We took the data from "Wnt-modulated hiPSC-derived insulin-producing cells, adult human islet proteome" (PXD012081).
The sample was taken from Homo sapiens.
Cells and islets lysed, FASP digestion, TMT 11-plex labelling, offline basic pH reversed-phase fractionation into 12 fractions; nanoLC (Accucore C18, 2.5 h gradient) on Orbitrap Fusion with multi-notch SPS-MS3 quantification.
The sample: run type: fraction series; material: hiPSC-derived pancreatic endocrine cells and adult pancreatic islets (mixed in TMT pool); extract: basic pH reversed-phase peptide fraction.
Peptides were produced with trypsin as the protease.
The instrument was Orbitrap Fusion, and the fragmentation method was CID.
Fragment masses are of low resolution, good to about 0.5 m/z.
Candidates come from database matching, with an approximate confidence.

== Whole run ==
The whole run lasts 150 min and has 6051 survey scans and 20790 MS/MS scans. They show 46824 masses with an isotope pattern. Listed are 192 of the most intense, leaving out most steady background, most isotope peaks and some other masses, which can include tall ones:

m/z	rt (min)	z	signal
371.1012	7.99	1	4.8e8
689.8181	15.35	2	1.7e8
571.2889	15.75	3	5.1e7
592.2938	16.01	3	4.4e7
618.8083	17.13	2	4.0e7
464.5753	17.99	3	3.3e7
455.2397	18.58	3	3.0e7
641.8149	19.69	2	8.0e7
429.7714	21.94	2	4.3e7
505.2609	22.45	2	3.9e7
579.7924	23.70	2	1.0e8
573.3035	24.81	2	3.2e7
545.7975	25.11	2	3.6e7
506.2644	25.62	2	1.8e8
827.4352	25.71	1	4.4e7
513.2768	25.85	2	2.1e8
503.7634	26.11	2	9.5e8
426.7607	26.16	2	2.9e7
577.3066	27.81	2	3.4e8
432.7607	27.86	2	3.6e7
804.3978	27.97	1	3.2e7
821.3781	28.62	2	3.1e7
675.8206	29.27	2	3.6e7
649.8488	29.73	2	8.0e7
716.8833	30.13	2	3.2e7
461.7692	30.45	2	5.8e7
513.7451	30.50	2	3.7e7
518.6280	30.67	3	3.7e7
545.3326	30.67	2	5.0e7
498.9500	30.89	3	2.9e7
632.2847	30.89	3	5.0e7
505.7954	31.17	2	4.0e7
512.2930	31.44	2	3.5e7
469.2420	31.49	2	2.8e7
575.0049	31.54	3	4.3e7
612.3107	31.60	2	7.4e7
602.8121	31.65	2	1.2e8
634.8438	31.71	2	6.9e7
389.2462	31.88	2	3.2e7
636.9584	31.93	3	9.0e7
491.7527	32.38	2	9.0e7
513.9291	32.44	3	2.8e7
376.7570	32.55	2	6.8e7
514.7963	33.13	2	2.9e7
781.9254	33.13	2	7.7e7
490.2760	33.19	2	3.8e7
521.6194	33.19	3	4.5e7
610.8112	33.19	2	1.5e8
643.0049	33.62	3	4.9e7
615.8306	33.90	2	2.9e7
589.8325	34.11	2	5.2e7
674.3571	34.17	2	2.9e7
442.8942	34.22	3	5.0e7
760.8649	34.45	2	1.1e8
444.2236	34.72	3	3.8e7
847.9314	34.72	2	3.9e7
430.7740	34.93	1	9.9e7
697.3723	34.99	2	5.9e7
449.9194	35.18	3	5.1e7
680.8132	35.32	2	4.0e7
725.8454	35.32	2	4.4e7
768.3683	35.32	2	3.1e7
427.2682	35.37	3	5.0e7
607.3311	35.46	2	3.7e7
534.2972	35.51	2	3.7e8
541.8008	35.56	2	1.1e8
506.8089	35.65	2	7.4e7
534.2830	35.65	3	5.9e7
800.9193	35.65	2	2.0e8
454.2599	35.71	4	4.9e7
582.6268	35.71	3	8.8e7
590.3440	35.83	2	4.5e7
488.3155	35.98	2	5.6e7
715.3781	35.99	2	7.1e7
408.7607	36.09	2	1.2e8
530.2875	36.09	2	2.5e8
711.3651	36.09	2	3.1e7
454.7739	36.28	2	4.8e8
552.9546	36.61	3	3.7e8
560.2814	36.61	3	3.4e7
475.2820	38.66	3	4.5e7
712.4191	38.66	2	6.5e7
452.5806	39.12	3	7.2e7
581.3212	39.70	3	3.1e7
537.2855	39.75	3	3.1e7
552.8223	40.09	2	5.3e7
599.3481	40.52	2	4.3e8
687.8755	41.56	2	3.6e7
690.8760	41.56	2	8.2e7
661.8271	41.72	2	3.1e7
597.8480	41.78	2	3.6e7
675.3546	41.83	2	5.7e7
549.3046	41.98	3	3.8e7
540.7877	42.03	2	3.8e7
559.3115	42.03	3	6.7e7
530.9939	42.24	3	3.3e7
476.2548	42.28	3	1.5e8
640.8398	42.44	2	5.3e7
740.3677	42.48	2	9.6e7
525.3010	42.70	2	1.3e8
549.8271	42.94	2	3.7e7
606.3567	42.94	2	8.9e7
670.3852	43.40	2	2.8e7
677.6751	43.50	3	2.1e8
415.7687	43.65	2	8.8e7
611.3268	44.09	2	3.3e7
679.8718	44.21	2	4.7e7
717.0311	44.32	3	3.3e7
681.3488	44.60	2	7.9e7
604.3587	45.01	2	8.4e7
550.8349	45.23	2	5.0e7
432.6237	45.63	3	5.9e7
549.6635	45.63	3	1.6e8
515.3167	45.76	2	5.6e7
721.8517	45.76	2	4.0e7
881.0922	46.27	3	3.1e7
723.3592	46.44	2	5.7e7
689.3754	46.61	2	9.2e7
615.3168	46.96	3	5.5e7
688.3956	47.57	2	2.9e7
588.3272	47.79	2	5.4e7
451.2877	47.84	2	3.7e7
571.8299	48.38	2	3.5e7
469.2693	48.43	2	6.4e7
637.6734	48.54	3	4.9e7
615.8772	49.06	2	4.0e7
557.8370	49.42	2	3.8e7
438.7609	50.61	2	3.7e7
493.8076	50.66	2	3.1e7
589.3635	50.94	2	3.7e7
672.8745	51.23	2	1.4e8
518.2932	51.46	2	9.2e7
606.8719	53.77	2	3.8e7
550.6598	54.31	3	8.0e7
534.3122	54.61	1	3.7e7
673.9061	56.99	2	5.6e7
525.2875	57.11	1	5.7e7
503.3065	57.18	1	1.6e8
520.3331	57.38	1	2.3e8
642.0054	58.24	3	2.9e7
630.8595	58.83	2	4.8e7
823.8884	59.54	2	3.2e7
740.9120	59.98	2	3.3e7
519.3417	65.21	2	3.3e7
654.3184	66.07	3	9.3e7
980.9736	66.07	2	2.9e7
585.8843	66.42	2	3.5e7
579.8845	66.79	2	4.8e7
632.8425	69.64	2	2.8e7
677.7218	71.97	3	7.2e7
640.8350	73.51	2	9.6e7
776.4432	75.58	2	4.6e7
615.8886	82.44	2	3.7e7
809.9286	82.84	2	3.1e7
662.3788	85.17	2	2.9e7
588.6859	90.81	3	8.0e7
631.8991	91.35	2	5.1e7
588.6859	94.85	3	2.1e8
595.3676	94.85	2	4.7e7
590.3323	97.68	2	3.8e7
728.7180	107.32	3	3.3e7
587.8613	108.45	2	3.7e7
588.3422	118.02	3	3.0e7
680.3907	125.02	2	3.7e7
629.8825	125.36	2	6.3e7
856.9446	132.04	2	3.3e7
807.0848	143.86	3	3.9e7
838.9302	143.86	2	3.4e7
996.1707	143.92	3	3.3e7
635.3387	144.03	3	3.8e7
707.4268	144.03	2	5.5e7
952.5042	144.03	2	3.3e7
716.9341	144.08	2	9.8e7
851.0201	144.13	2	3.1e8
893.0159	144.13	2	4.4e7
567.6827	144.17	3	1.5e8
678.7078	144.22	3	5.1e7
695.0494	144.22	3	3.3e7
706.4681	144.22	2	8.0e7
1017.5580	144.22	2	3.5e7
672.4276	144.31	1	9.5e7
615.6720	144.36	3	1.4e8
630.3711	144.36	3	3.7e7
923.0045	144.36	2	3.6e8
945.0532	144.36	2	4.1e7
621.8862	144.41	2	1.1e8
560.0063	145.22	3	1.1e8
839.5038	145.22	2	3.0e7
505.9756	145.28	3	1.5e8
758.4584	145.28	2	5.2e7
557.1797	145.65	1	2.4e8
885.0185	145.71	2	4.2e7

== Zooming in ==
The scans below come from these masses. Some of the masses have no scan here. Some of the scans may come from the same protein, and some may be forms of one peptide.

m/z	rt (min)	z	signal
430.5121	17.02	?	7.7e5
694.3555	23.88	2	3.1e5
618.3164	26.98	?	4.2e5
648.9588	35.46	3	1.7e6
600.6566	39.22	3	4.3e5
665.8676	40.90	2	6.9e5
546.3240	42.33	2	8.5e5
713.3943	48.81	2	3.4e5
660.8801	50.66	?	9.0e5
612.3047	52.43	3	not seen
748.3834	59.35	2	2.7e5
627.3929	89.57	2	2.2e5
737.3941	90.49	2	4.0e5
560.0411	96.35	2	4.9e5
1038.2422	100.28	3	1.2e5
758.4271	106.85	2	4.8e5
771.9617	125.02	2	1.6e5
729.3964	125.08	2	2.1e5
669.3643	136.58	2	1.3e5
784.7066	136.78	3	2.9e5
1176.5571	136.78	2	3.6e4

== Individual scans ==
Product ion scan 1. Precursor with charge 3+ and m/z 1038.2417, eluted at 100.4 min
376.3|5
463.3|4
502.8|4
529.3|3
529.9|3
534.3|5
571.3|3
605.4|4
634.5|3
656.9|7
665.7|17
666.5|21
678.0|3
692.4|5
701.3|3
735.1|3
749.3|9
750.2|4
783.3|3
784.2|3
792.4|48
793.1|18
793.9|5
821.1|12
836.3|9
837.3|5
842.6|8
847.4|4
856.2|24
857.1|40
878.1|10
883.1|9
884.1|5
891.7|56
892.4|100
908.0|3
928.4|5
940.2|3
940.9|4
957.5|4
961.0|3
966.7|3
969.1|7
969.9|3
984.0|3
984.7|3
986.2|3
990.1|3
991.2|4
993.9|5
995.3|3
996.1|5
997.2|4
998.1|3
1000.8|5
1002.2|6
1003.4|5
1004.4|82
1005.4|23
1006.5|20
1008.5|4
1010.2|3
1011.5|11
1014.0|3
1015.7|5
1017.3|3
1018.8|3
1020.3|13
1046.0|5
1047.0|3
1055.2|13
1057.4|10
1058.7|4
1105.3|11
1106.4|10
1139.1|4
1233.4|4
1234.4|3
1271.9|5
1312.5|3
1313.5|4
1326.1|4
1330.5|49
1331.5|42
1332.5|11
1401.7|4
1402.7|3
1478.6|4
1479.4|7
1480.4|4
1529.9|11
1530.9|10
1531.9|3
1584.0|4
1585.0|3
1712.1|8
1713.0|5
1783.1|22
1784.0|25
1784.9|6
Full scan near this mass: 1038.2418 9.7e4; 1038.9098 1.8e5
Sequence: [TMT6plex]-ELVK[TMT6plex]EPLSNDGAAPGATPASGSAASK[TMT6plex]
Estimated probability: 99%
Protein: Vacuolar protein sorting-associated protein 11 homolog (VPS11, Q9H270)
Marked peaks:
* 376.3 = y1
* 463.3 = y2
* 534.3 = y3
* 571.3 = b3
* 605.4 = y4
* 665.7 = y13++
* 701.3 = y14++
* 749.3 = y6
* 750.2 = y6 isotope
* 792.4 = b10++
* 821.1 = b11++
* 836.3 = y7
* 837.3 = y7 isotope
* 856.2 = b12++
* 883.1 = b13-H2O++
* 892.4 = b13++
* 928.4 = b4
* 969.1 = b15++
* 1004.4 = y9
* 1005.4 = y9 isotope
* 1055.2 = b17++
* 1057.4 = b5
* 1105.3 = y10
* 1139.1 = b19++
* 1233.4 = y12
* 1234.4 = y12 isotope
* 1330.5 = y13
* 1331.5 = y13 isotope
* 1401.7 = y14
* 1402.7 = y14 isotope
* 1529.9 = y16
* 1530.9 = y16 isotope
* 1584.0 = b10
* 1585.0 = b10 isotope
* 1783.1 = b13
* 1784.0 = b13 isotope

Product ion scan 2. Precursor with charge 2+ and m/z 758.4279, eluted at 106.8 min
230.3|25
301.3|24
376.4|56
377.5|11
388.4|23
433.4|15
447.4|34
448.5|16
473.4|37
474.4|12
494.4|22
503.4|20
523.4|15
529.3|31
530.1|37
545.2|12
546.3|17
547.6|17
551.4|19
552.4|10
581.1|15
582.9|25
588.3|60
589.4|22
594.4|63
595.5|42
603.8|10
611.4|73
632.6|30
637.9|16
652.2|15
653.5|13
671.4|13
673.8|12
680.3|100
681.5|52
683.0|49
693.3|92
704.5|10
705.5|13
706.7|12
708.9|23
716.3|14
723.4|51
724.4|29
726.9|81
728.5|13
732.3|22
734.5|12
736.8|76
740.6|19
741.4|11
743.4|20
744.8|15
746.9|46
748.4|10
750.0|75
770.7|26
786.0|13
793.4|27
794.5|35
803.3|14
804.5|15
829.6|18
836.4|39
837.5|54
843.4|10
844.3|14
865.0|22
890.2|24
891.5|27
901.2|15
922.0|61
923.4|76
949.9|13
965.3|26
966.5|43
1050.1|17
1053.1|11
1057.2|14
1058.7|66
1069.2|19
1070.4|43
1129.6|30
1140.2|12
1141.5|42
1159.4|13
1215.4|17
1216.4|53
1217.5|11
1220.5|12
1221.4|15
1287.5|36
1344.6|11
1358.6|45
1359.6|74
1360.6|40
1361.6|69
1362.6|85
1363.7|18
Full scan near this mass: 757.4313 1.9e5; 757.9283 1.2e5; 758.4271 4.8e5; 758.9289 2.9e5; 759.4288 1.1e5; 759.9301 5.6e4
Sequence: [TMT6plex]-ASYELEFAK[TMT6plex]
Estimated probability: 99%
Protein: GEM-interacting protein (GMIP, Q9P107)
Marked peaks:
* 301.3 = b1
* 376.4 = y1
* 377.5 = y1 isotope
* 388.4 = b2
* 447.4 = y2
* 523.4 = a3
* 551.4 = b3
* 594.4 = y3
* 680.3 = b4
* 723.4 = y4
* 724.4 = y4 isotope
* 793.4 = b5
* 836.4 = y5

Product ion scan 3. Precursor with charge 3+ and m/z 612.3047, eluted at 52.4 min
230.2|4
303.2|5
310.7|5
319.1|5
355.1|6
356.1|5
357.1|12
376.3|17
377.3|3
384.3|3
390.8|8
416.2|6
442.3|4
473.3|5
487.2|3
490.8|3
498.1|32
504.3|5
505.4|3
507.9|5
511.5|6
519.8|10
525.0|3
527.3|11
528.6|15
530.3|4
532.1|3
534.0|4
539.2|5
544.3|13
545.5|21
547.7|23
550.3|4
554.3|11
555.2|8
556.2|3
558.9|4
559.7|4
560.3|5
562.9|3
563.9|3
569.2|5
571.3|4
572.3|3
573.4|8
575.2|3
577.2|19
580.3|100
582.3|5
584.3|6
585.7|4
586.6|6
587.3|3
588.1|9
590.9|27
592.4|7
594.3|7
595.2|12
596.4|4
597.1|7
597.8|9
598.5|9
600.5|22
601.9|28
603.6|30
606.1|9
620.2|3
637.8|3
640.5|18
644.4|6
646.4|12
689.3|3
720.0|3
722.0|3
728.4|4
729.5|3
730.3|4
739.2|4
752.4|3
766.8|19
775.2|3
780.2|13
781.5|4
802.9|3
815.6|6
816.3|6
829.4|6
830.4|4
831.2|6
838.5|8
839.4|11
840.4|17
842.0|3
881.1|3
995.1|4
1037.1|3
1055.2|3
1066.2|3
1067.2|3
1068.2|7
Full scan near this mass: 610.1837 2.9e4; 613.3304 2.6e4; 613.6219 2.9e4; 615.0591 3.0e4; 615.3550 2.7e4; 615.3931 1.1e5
Sequence: [TMT6plex]-EM[Oxidation]NC[Carbamidomethyl]PETIAQIQR
Estimated probability: 99%
Protein: Protein O-glucosyltransferase 2 (POGLUT2, Q6UW63)
Marked peaks:
* 303.2 = y2
* 390.8 = b4++
* 416.2 = y3
* 527.3 = y4-NH3
* 528.6 = y9++
* 544.3 = y4
* 545.5 = b7-H2O++
* 554.3 = b7++
* 601.9 = b8-H2O++
* 620.2 = b3
* 646.4 = b9++
* 728.4 = y6
* 729.5 = y6 isotope
* 766.8 = b11++
* 780.2 = b4

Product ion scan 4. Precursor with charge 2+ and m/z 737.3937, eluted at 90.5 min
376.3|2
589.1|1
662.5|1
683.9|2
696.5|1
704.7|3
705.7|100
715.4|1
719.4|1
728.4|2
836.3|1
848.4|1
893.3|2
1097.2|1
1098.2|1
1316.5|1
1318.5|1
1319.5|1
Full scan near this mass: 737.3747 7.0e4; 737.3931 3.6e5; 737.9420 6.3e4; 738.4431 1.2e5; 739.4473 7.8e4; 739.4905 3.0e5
Sequence: [TMT6plex]-M[Oxidation]GFGPFSEK[TMT6plex]
Estimated probability: 90%
Protein: Fibronectin type-III domain-containing protein 3A (FNDC3A, Q9Y2H6)
Marked peaks:
* 376.3 = y1
* 893.3 = y6

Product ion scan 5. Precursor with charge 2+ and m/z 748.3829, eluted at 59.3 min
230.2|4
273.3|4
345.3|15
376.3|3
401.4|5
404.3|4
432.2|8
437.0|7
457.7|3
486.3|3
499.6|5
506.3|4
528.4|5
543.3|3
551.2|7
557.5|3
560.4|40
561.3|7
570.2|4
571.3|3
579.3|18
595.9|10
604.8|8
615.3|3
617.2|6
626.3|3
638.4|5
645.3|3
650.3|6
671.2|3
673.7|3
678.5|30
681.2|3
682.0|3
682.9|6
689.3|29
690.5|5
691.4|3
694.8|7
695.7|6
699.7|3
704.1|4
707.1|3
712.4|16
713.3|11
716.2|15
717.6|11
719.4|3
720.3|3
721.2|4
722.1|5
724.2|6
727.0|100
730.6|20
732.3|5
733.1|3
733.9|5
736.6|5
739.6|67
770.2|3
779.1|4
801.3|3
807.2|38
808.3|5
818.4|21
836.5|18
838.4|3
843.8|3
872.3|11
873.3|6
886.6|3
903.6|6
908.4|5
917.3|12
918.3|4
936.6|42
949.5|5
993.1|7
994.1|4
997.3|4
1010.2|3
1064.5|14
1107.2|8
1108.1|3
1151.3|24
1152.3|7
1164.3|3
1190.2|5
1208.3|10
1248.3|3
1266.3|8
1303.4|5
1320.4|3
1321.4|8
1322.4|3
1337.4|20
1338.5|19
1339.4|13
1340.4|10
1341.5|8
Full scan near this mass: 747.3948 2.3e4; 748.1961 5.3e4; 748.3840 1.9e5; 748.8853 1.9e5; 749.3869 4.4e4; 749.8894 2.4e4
Sequence: [TMT6plex]-DSFVEEGNTLR
Estimated probability: 99%
Protein: Inositol 1,4,5-trisphosphate-gated calcium channel ITPR2 (ITPR2, Q14571)
Marked peaks:
* 345.3 = b1
* 404.3 = a2
* 432.2 = b2
* 486.3 = y4-NH3
* 543.3 = y5-NH3
* 551.2 = a3
* 560.4 = y5
* 579.3 = b3
* 650.3 = a4
* 671.2 = y6-H2O
* 678.5 = b4
* 689.3 = y6
* 739.6 = parent-H2O++
* 807.2 = b5
* 808.3 = b5 isotope
* 818.4 = y7
* 917.3 = y8
* 936.6 = b6
* 1064.5 = y9
* 1151.3 = y10
* 1152.3 = y10 isotope

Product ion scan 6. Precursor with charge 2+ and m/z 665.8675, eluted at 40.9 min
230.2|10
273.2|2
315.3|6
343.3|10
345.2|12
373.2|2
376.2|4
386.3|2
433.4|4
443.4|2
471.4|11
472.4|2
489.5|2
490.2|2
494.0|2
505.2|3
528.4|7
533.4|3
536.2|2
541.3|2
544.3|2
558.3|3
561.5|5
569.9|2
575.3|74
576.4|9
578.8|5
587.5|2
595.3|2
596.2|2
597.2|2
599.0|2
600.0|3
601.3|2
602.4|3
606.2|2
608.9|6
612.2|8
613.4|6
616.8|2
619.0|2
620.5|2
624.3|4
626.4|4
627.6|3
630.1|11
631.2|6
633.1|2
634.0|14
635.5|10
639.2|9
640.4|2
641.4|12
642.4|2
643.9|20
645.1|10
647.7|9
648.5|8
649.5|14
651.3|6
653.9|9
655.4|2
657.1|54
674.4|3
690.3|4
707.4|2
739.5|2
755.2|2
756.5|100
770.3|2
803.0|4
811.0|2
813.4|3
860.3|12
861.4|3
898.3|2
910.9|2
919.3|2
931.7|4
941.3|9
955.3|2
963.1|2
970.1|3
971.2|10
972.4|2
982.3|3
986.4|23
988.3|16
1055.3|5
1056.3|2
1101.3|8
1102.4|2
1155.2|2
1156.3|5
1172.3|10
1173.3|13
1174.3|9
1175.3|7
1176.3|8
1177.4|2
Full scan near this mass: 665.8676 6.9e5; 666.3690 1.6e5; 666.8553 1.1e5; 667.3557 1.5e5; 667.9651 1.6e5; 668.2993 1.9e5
Sequence: [TMT6plex]-LQGLDGQNTR
Estimated probability: 99%
Protein: Centrosomal protein CCDC61 (CCDC61, Q9Y6R9)
Marked peaks:
* 315.3 = a1
* 343.3 = b1
* 373.2 = y3-NH3
* 471.4 = b2
* 472.4 = b2 isotope
* 528.4 = b3
* 558.3 = y5-NH3
* 575.3 = y5
* 576.4 = y5 isotope
* 624.3 = b4-NH3
* 641.4 = b4
* 642.4 = b4 isotope
* 657.1 = parent-H2O++
* 690.3 = y6
* 756.5 = b5
* 813.4 = b6
* 860.3 = y8
* 861.4 = y8 isotope
* 941.3 = b7
* 988.3 = y9

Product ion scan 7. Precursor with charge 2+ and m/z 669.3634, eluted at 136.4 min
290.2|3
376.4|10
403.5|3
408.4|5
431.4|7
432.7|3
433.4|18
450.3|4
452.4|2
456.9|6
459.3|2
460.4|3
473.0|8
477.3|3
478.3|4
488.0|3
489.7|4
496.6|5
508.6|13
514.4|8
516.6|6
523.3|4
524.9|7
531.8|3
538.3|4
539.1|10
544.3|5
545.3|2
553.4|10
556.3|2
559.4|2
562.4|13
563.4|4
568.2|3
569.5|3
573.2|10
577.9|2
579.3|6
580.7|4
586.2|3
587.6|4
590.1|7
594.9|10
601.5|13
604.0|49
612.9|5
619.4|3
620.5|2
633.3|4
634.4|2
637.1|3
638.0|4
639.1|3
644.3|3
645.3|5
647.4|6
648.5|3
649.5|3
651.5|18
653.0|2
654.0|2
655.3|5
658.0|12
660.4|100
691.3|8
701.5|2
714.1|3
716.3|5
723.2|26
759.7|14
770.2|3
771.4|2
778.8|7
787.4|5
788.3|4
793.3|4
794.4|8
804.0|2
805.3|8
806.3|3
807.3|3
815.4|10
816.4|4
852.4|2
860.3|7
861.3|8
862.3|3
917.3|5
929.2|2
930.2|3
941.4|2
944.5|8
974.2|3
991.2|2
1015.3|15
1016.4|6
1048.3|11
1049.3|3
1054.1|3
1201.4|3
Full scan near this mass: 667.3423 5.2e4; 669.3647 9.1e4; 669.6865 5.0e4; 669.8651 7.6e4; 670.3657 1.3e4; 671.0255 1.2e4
Sequence: [TMT6plex]-LTSEVTGMGTL
Estimated probability: 98%
Protein: Poly(rC)-binding protein 3 (PCBP3, P57721)
Marked peaks:
* 290.2 = y3
* 478.3 = y5
* 579.3 = y6
* 759.7 = b5

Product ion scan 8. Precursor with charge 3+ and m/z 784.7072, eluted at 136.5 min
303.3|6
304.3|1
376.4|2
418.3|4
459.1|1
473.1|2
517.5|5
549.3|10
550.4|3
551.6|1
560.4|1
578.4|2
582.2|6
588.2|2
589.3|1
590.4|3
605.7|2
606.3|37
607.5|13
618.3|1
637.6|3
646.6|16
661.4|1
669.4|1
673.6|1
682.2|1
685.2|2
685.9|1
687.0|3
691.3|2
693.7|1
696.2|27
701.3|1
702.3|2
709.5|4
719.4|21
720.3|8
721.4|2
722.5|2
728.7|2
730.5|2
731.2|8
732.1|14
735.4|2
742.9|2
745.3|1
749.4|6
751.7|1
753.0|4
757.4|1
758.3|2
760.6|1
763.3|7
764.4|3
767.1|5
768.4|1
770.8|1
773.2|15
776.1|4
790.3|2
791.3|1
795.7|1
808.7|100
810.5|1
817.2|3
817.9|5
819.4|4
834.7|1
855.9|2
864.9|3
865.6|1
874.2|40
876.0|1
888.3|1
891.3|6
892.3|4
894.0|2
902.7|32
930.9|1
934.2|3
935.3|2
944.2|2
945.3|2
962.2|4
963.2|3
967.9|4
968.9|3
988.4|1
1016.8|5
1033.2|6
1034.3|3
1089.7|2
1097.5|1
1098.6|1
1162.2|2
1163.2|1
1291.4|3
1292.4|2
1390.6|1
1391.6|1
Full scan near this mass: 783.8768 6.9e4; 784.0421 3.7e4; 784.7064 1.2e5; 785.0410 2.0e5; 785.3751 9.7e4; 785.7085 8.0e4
Sequence: [TMT6plex]-C[Carbamidomethyl]EATGADVEEVATAIGMDQR
Estimated probability: 99%
Protein: UDP-glucose 6-dehydrogenase (UGDH, O60701)
Marked peaks:
* 303.3 = y2
* 418.3 = y3
* 549.3 = y4
* 550.4 = y4 isotope
* 590.4 = b3
* 606.3 = y5
* 607.5 = y5 isotope
* 646.6 = b10++
* 687.0 = b11-H2O++
* 696.2 = b11++
* 719.4 = y6
* 720.3 = y6 isotope
* 773.2 = b13-H2O++ or y7-NH3
* 790.3 = y7
* 791.3 = y7 isotope
* 808.7 = b14-H2O++
* 819.4 = b6
* 874.2 = b15++
* 902.7 = b16++

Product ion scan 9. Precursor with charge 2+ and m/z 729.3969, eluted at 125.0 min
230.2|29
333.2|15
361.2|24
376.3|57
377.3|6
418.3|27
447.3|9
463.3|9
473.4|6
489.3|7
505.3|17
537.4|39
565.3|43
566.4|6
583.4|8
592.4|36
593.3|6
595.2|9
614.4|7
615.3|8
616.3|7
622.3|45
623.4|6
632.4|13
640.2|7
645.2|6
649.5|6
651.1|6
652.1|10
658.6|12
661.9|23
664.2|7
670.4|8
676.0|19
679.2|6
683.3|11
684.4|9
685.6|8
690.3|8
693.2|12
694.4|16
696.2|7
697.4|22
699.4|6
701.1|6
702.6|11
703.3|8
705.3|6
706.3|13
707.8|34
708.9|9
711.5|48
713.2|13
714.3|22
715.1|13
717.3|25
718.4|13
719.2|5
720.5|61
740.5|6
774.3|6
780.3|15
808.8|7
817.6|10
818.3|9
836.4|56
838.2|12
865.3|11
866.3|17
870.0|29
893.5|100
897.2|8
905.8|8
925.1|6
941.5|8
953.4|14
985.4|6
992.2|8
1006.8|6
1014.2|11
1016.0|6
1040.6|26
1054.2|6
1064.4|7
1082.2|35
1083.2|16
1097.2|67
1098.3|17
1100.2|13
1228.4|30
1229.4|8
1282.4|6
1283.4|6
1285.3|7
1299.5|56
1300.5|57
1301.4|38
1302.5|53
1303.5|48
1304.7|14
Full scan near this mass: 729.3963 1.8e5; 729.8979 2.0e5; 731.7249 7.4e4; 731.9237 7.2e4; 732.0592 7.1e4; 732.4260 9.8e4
Sequence: [TMT6plex]-MGFGPFSEK[TMT6plex]
Estimated probability: 99%
Protein: Fibronectin type-III domain-containing protein 3A (FNDC3A, Q9Y2H6)
Marked peaks:
* 333.2 = a1
* 361.2 = b1
* 376.3 = y1
* 377.3 = y1 isotope
* 418.3 = b2
* 447.3 = y6++
* 505.3 = y2
* 537.4 = a3
* 565.3 = b3
* 566.4 = b3 isotope
* 592.4 = y3
* 593.3 = y3 isotope
* 622.3 = b4
* 623.4 = b4 isotope
* 720.5 = parent-H2O++
* 836.4 = y5
* 893.5 = y6
* 953.4 = b7
* 1040.6 = y7

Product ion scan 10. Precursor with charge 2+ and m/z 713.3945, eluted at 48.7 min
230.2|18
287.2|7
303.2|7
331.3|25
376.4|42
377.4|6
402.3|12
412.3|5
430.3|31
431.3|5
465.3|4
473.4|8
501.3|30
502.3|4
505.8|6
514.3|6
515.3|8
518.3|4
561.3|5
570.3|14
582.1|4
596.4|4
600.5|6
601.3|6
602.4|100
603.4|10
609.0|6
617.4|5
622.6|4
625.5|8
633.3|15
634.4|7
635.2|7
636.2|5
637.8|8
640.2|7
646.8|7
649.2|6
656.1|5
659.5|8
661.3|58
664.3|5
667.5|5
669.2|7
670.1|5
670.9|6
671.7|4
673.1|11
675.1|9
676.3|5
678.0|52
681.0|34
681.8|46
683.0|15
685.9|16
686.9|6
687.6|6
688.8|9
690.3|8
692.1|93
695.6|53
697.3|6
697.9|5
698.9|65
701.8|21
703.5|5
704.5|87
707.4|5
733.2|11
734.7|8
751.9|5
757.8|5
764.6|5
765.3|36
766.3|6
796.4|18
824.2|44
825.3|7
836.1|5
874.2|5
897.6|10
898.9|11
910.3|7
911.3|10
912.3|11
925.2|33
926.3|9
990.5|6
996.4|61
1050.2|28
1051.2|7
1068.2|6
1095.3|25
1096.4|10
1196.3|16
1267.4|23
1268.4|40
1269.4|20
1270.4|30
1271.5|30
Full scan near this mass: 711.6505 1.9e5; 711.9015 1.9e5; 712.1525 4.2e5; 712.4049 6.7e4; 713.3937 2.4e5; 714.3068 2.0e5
Sequence: [TMT6plex]-TVAC[Carbamidomethyl]YPEK[TMT6plex]
Estimated probability: 99%
Protein: Sestrin-2 (SESN2, P58004)
Marked peaks:
* 303.2 = a1
* 331.3 = b1
* 376.4 = y1
* 377.4 = y1 isotope
* 402.3 = a2
* 412.3 = b2-H2O
* 430.3 = b2
* 431.3 = b2 isotope
* 501.3 = b3
* 502.3 = b3 isotope
* 602.4 = y3
* 603.4 = y3 isotope
* 633.3 = a4
* 661.3 = b4
* 704.5 = parent-H2O++
* 765.3 = y4
* 766.3 = y4 isotope
* 796.4 = a5
* 824.2 = b5
* 825.3 = b5 isotope
* 925.2 = y5
* 926.3 = y5 isotope
* 996.4 = y6
* 1095.3 = y7
* 1096.4 = y7 isotope

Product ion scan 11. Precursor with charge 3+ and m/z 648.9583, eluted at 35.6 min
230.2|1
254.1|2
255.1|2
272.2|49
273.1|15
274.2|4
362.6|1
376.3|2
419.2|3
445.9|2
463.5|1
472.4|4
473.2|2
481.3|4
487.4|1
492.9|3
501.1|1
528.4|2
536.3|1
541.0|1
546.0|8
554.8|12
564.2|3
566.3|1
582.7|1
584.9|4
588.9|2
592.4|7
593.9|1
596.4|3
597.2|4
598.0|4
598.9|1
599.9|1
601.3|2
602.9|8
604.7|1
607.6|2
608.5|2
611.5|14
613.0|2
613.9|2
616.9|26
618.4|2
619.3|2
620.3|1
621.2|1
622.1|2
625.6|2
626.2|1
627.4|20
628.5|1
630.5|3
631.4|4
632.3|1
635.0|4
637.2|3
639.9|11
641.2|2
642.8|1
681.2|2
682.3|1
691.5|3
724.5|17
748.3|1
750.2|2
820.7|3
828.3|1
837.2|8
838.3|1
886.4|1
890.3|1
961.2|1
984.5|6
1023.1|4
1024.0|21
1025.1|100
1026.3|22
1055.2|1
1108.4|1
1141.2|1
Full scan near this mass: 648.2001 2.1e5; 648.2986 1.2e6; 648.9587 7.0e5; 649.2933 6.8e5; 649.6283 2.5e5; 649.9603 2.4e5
Sequence: NK[TMT6plex]EC[Carbamidomethyl]EAFIC[Carbamidomethyl]NC[Carbamidomethyl]DR
Estimated probability: 99%
Protein: Phospholipase A2 (PLA2G1B, P04054)
Marked peaks:
* 272.2 = y2-H2O
* 419.2 = y6++
* 472.4 = b2
* 481.3 = b6++
* 492.9 = y7++
* 554.8 = b7++
* 564.2 = y4
* 601.3 = b3
* 611.5 = b8++
* 691.5 = b9++
* 724.5 = y5
* 837.2 = y6
* 838.3 = y6 isotope
* 984.5 = y7

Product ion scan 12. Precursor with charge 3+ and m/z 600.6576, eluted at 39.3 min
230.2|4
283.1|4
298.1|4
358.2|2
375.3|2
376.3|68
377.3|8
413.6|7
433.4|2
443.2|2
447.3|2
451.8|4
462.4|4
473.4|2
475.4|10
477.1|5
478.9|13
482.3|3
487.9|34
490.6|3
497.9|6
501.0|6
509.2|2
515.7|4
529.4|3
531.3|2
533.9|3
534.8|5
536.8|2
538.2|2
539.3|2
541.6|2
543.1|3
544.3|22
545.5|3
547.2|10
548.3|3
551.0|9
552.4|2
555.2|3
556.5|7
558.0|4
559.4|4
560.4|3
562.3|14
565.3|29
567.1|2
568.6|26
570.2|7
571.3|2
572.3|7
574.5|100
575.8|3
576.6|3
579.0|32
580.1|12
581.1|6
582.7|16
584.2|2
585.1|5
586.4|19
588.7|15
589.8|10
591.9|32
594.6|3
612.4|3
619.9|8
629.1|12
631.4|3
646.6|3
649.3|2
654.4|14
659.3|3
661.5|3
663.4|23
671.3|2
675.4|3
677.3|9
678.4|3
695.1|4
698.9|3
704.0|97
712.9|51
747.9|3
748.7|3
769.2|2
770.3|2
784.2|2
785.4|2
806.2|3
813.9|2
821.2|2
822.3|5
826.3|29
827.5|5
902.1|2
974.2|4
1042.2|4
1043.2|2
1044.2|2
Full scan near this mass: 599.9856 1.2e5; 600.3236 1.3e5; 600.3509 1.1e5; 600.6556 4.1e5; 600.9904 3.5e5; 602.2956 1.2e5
Sequence: [TMT6plex]-GEGAPGQPAEDSVK[TMT6plex]
Estimated probability: 95%
Protein: Forkhead box protein P4 (FOXP4, Q8IVH2)
Marked peaks:
* 376.3 = y1
* 377.3 = y1 isotope
* 473.4 = b3
* 475.4 = y2
* 478.9 = y7-H2O++
* 487.9 = y7++
* 544.3 = b4 or y3-H2O
* 562.3 = y3
* 629.1 = y10++
* 654.4 = b12-H2O++
* 663.4 = b12++
* 677.3 = y4
* 678.4 = y4 isotope
* 704.0 = b13-H2O++
* 712.9 = b13++
* 826.3 = b7

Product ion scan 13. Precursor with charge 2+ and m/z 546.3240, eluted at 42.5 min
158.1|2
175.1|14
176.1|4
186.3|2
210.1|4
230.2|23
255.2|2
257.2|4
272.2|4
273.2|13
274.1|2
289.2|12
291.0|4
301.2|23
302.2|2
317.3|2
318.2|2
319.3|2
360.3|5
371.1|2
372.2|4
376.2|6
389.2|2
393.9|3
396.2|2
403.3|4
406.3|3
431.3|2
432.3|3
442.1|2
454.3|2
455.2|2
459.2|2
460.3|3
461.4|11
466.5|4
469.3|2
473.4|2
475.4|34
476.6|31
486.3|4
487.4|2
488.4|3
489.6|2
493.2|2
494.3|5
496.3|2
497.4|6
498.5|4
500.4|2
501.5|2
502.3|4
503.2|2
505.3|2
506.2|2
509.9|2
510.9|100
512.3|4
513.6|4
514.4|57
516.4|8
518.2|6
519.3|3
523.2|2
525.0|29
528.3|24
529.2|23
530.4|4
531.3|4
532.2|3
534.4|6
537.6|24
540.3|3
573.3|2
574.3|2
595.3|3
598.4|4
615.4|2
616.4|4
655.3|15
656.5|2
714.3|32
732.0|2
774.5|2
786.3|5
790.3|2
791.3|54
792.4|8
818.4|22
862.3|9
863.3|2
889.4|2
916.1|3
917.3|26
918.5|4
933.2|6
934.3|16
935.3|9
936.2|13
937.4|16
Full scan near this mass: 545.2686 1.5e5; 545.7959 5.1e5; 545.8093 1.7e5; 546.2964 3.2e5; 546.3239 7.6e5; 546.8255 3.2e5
Sequence: [TMT6plex]-APVTGYVR
Estimated probability: 95%
Protein: SWI/SNF-related matrix-associated actin-dependent regulator of chromatin subfamily E member 1-related (HMG20B, Q9P0W2)
Marked peaks:
* 175.1 = y1
* 273.2 = a1
* 289.2 = y5-H2O++
* 301.2 = b1
* 469.3 = a3
* 494.3 = y4
* 497.4 = b3
* 537.6 = parent-H2O++
* 595.3 = y5
* 598.4 = b4
* 655.3 = b5
* 656.5 = b5 isotope
* 791.3 = y7
* 792.4 = y7 isotope
* 818.4 = b6
* 917.3 = b7
* 918.5 = b7 isotope

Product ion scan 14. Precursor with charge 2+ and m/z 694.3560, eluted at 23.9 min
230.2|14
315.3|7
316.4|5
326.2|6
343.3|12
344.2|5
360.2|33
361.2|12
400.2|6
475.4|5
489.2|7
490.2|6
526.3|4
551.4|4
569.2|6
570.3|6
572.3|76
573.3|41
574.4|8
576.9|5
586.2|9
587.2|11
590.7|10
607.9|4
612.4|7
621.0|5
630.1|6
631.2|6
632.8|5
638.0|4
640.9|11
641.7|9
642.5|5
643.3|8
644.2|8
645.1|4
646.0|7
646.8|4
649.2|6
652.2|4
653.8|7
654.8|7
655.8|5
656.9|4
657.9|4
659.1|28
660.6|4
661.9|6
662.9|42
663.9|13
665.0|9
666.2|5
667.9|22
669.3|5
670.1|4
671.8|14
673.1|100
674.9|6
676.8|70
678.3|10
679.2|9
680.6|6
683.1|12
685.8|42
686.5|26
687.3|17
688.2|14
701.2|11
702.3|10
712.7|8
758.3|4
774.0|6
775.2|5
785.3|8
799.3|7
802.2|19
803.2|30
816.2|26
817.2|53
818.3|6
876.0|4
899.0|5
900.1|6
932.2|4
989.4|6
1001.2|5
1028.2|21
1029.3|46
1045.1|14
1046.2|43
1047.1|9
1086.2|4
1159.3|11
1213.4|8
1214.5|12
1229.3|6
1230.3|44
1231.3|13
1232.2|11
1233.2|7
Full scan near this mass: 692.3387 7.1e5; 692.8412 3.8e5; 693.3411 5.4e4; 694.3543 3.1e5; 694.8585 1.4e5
Sequence: [TMT6plex]-IGGDETPEGQR
Estimated probability: 99%
Protein: UDP-glucose 6-dehydrogenase (UGDH, O60701)
Marked peaks:
* 315.3 = a1
* 343.3 = b1
* 360.2 = y3
* 361.2 = y3 isotope
* 400.2 = b2
* 489.2 = y4
* 569.2 = y5-NH3
* 572.3 = b4
* 586.2 = y5
* 683.1 = b5-H2O
* 701.2 = b5
* 799.3 = y7-NH3
* 802.2 = b6
* 816.2 = y7
* 1028.2 = b8 or y10-NH3
* 1045.1 = y10
* 1213.4 = b10

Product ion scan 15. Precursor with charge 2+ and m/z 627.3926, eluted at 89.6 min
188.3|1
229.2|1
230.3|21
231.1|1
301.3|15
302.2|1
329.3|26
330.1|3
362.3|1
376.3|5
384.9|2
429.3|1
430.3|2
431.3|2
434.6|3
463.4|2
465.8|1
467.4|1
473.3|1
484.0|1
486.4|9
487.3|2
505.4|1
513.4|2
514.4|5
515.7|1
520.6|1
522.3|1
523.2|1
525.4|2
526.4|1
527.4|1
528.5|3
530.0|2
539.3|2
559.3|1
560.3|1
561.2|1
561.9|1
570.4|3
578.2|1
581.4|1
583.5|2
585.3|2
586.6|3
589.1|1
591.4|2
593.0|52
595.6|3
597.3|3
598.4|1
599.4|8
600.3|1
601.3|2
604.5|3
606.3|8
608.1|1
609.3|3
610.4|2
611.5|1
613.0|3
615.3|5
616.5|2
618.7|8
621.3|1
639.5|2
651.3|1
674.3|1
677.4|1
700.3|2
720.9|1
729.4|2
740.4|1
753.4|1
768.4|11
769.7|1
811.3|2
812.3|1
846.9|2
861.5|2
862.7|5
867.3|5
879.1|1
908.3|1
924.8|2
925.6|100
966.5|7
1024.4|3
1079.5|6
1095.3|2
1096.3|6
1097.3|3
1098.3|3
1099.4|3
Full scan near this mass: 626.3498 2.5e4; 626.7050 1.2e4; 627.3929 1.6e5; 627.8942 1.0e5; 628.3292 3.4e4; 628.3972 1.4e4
Sequence: [TMT6plex]-VPVNEVVIR
Estimated probability: 99%
Protein: Pentatricopeptide repeat-containing protein 1, mitochondrial (PTCD1, O75127)
Marked peaks:
* 301.3 = a1
* 329.3 = b1
* 486.4 = y4
* 487.3 = y4 isotope
* 525.4 = b3
* 597.3 = y5-H2O
* 598.4 = y5-H2O isotope
* 615.3 = y5
* 616.5 = y5 isotope
* 729.4 = y6
* 768.4 = b5
* 867.3 = b6
* 925.6 = y8
* 966.5 = b7
* 1079.5 = b8

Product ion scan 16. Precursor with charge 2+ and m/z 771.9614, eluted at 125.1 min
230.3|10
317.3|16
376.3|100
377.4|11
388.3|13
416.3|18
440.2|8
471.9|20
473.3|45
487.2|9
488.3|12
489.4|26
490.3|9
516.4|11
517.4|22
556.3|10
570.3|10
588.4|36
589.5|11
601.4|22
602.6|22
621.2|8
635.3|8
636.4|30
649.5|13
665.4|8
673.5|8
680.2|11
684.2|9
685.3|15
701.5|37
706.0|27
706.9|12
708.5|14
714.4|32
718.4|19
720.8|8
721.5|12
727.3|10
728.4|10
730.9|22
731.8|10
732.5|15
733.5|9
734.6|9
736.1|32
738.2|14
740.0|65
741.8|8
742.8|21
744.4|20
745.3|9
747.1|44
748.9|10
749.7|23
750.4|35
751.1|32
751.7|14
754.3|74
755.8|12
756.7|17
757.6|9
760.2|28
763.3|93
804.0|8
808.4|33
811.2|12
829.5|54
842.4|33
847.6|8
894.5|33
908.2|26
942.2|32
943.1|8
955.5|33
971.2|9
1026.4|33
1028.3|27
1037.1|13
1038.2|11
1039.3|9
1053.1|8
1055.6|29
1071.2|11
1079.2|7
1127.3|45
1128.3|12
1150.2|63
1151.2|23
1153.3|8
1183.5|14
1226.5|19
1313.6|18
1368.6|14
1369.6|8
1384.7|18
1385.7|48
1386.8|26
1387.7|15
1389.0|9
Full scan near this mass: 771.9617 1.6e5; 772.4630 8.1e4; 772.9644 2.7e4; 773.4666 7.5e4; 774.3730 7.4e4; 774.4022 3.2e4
Sequence: not identified

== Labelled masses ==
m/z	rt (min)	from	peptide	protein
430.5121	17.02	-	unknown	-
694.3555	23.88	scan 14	[TMT6plex]-IGGDETPEGQR	UGDH
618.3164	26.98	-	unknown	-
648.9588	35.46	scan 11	NK[TMT6plex]EC[Carbamidomethyl]EAFIC[Carbamidomethyl]NC[Carbamidomethyl]DR	PLA2G1B
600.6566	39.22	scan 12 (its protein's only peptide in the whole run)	[TMT6plex]-GEGAPGQPAEDSVK[TMT6plex]	FOXP4 (rests on one peptide)
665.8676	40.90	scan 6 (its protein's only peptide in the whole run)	[TMT6plex]-LQGLDGQNTR	CCDC61 (rests on one peptide)
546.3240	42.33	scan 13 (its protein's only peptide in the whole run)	[TMT6plex]-APVTGYVR	HMG20B (rests on one peptide)
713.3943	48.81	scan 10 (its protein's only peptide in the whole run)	[TMT6plex]-TVAC[Carbamidomethyl]YPEK[TMT6plex]	SESN2 (rests on one peptide)
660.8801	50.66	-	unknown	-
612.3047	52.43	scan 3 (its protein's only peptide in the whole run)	[TMT6plex]-EM[Oxidation]NC[Carbamidomethyl]PETIAQIQR	POGLUT2 (rests on one peptide)
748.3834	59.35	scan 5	[TMT6plex]-DSFVEEGNTLR	ITPR2
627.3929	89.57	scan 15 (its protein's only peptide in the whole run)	[TMT6plex]-VPVNEVVIR	PTCD1 (rests on one peptide)
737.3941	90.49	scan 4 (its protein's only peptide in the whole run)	[TMT6plex]-M[Oxidation]GFGPFSEK[TMT6plex]	FNDC3A (rests on one peptide)
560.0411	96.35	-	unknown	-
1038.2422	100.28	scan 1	[TMT6plex]-ELVK[TMT6plex]EPLSNDGAAPGATPASGSAASK[TMT6plex]	VPS11
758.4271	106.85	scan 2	[TMT6plex]-ASYELEFAK[TMT6plex]	GMIP
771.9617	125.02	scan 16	unknown	-
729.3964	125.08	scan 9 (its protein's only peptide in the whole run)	[TMT6plex]-MGFGPFSEK[TMT6plex]	FNDC3A (rests on one peptide)
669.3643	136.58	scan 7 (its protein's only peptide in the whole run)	[TMT6plex]-LTSEVTGMGTL	PCBP3 (rests on one peptide)
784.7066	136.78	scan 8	[TMT6plex]-C[Carbamidomethyl]EATGADVEEVATAIGMDQR	UGDH
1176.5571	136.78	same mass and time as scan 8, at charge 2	[TMT6plex]-C[Carbamidomethyl]EATGADVEEVATAIGMDQR	UGDH

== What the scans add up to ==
- Scans 8 and 14: 2 peptides of UDP-glucose 6-dehydrogenase (UGDH, O60701). These scans cover residues 180-190 and 241-260 of its 494 residues.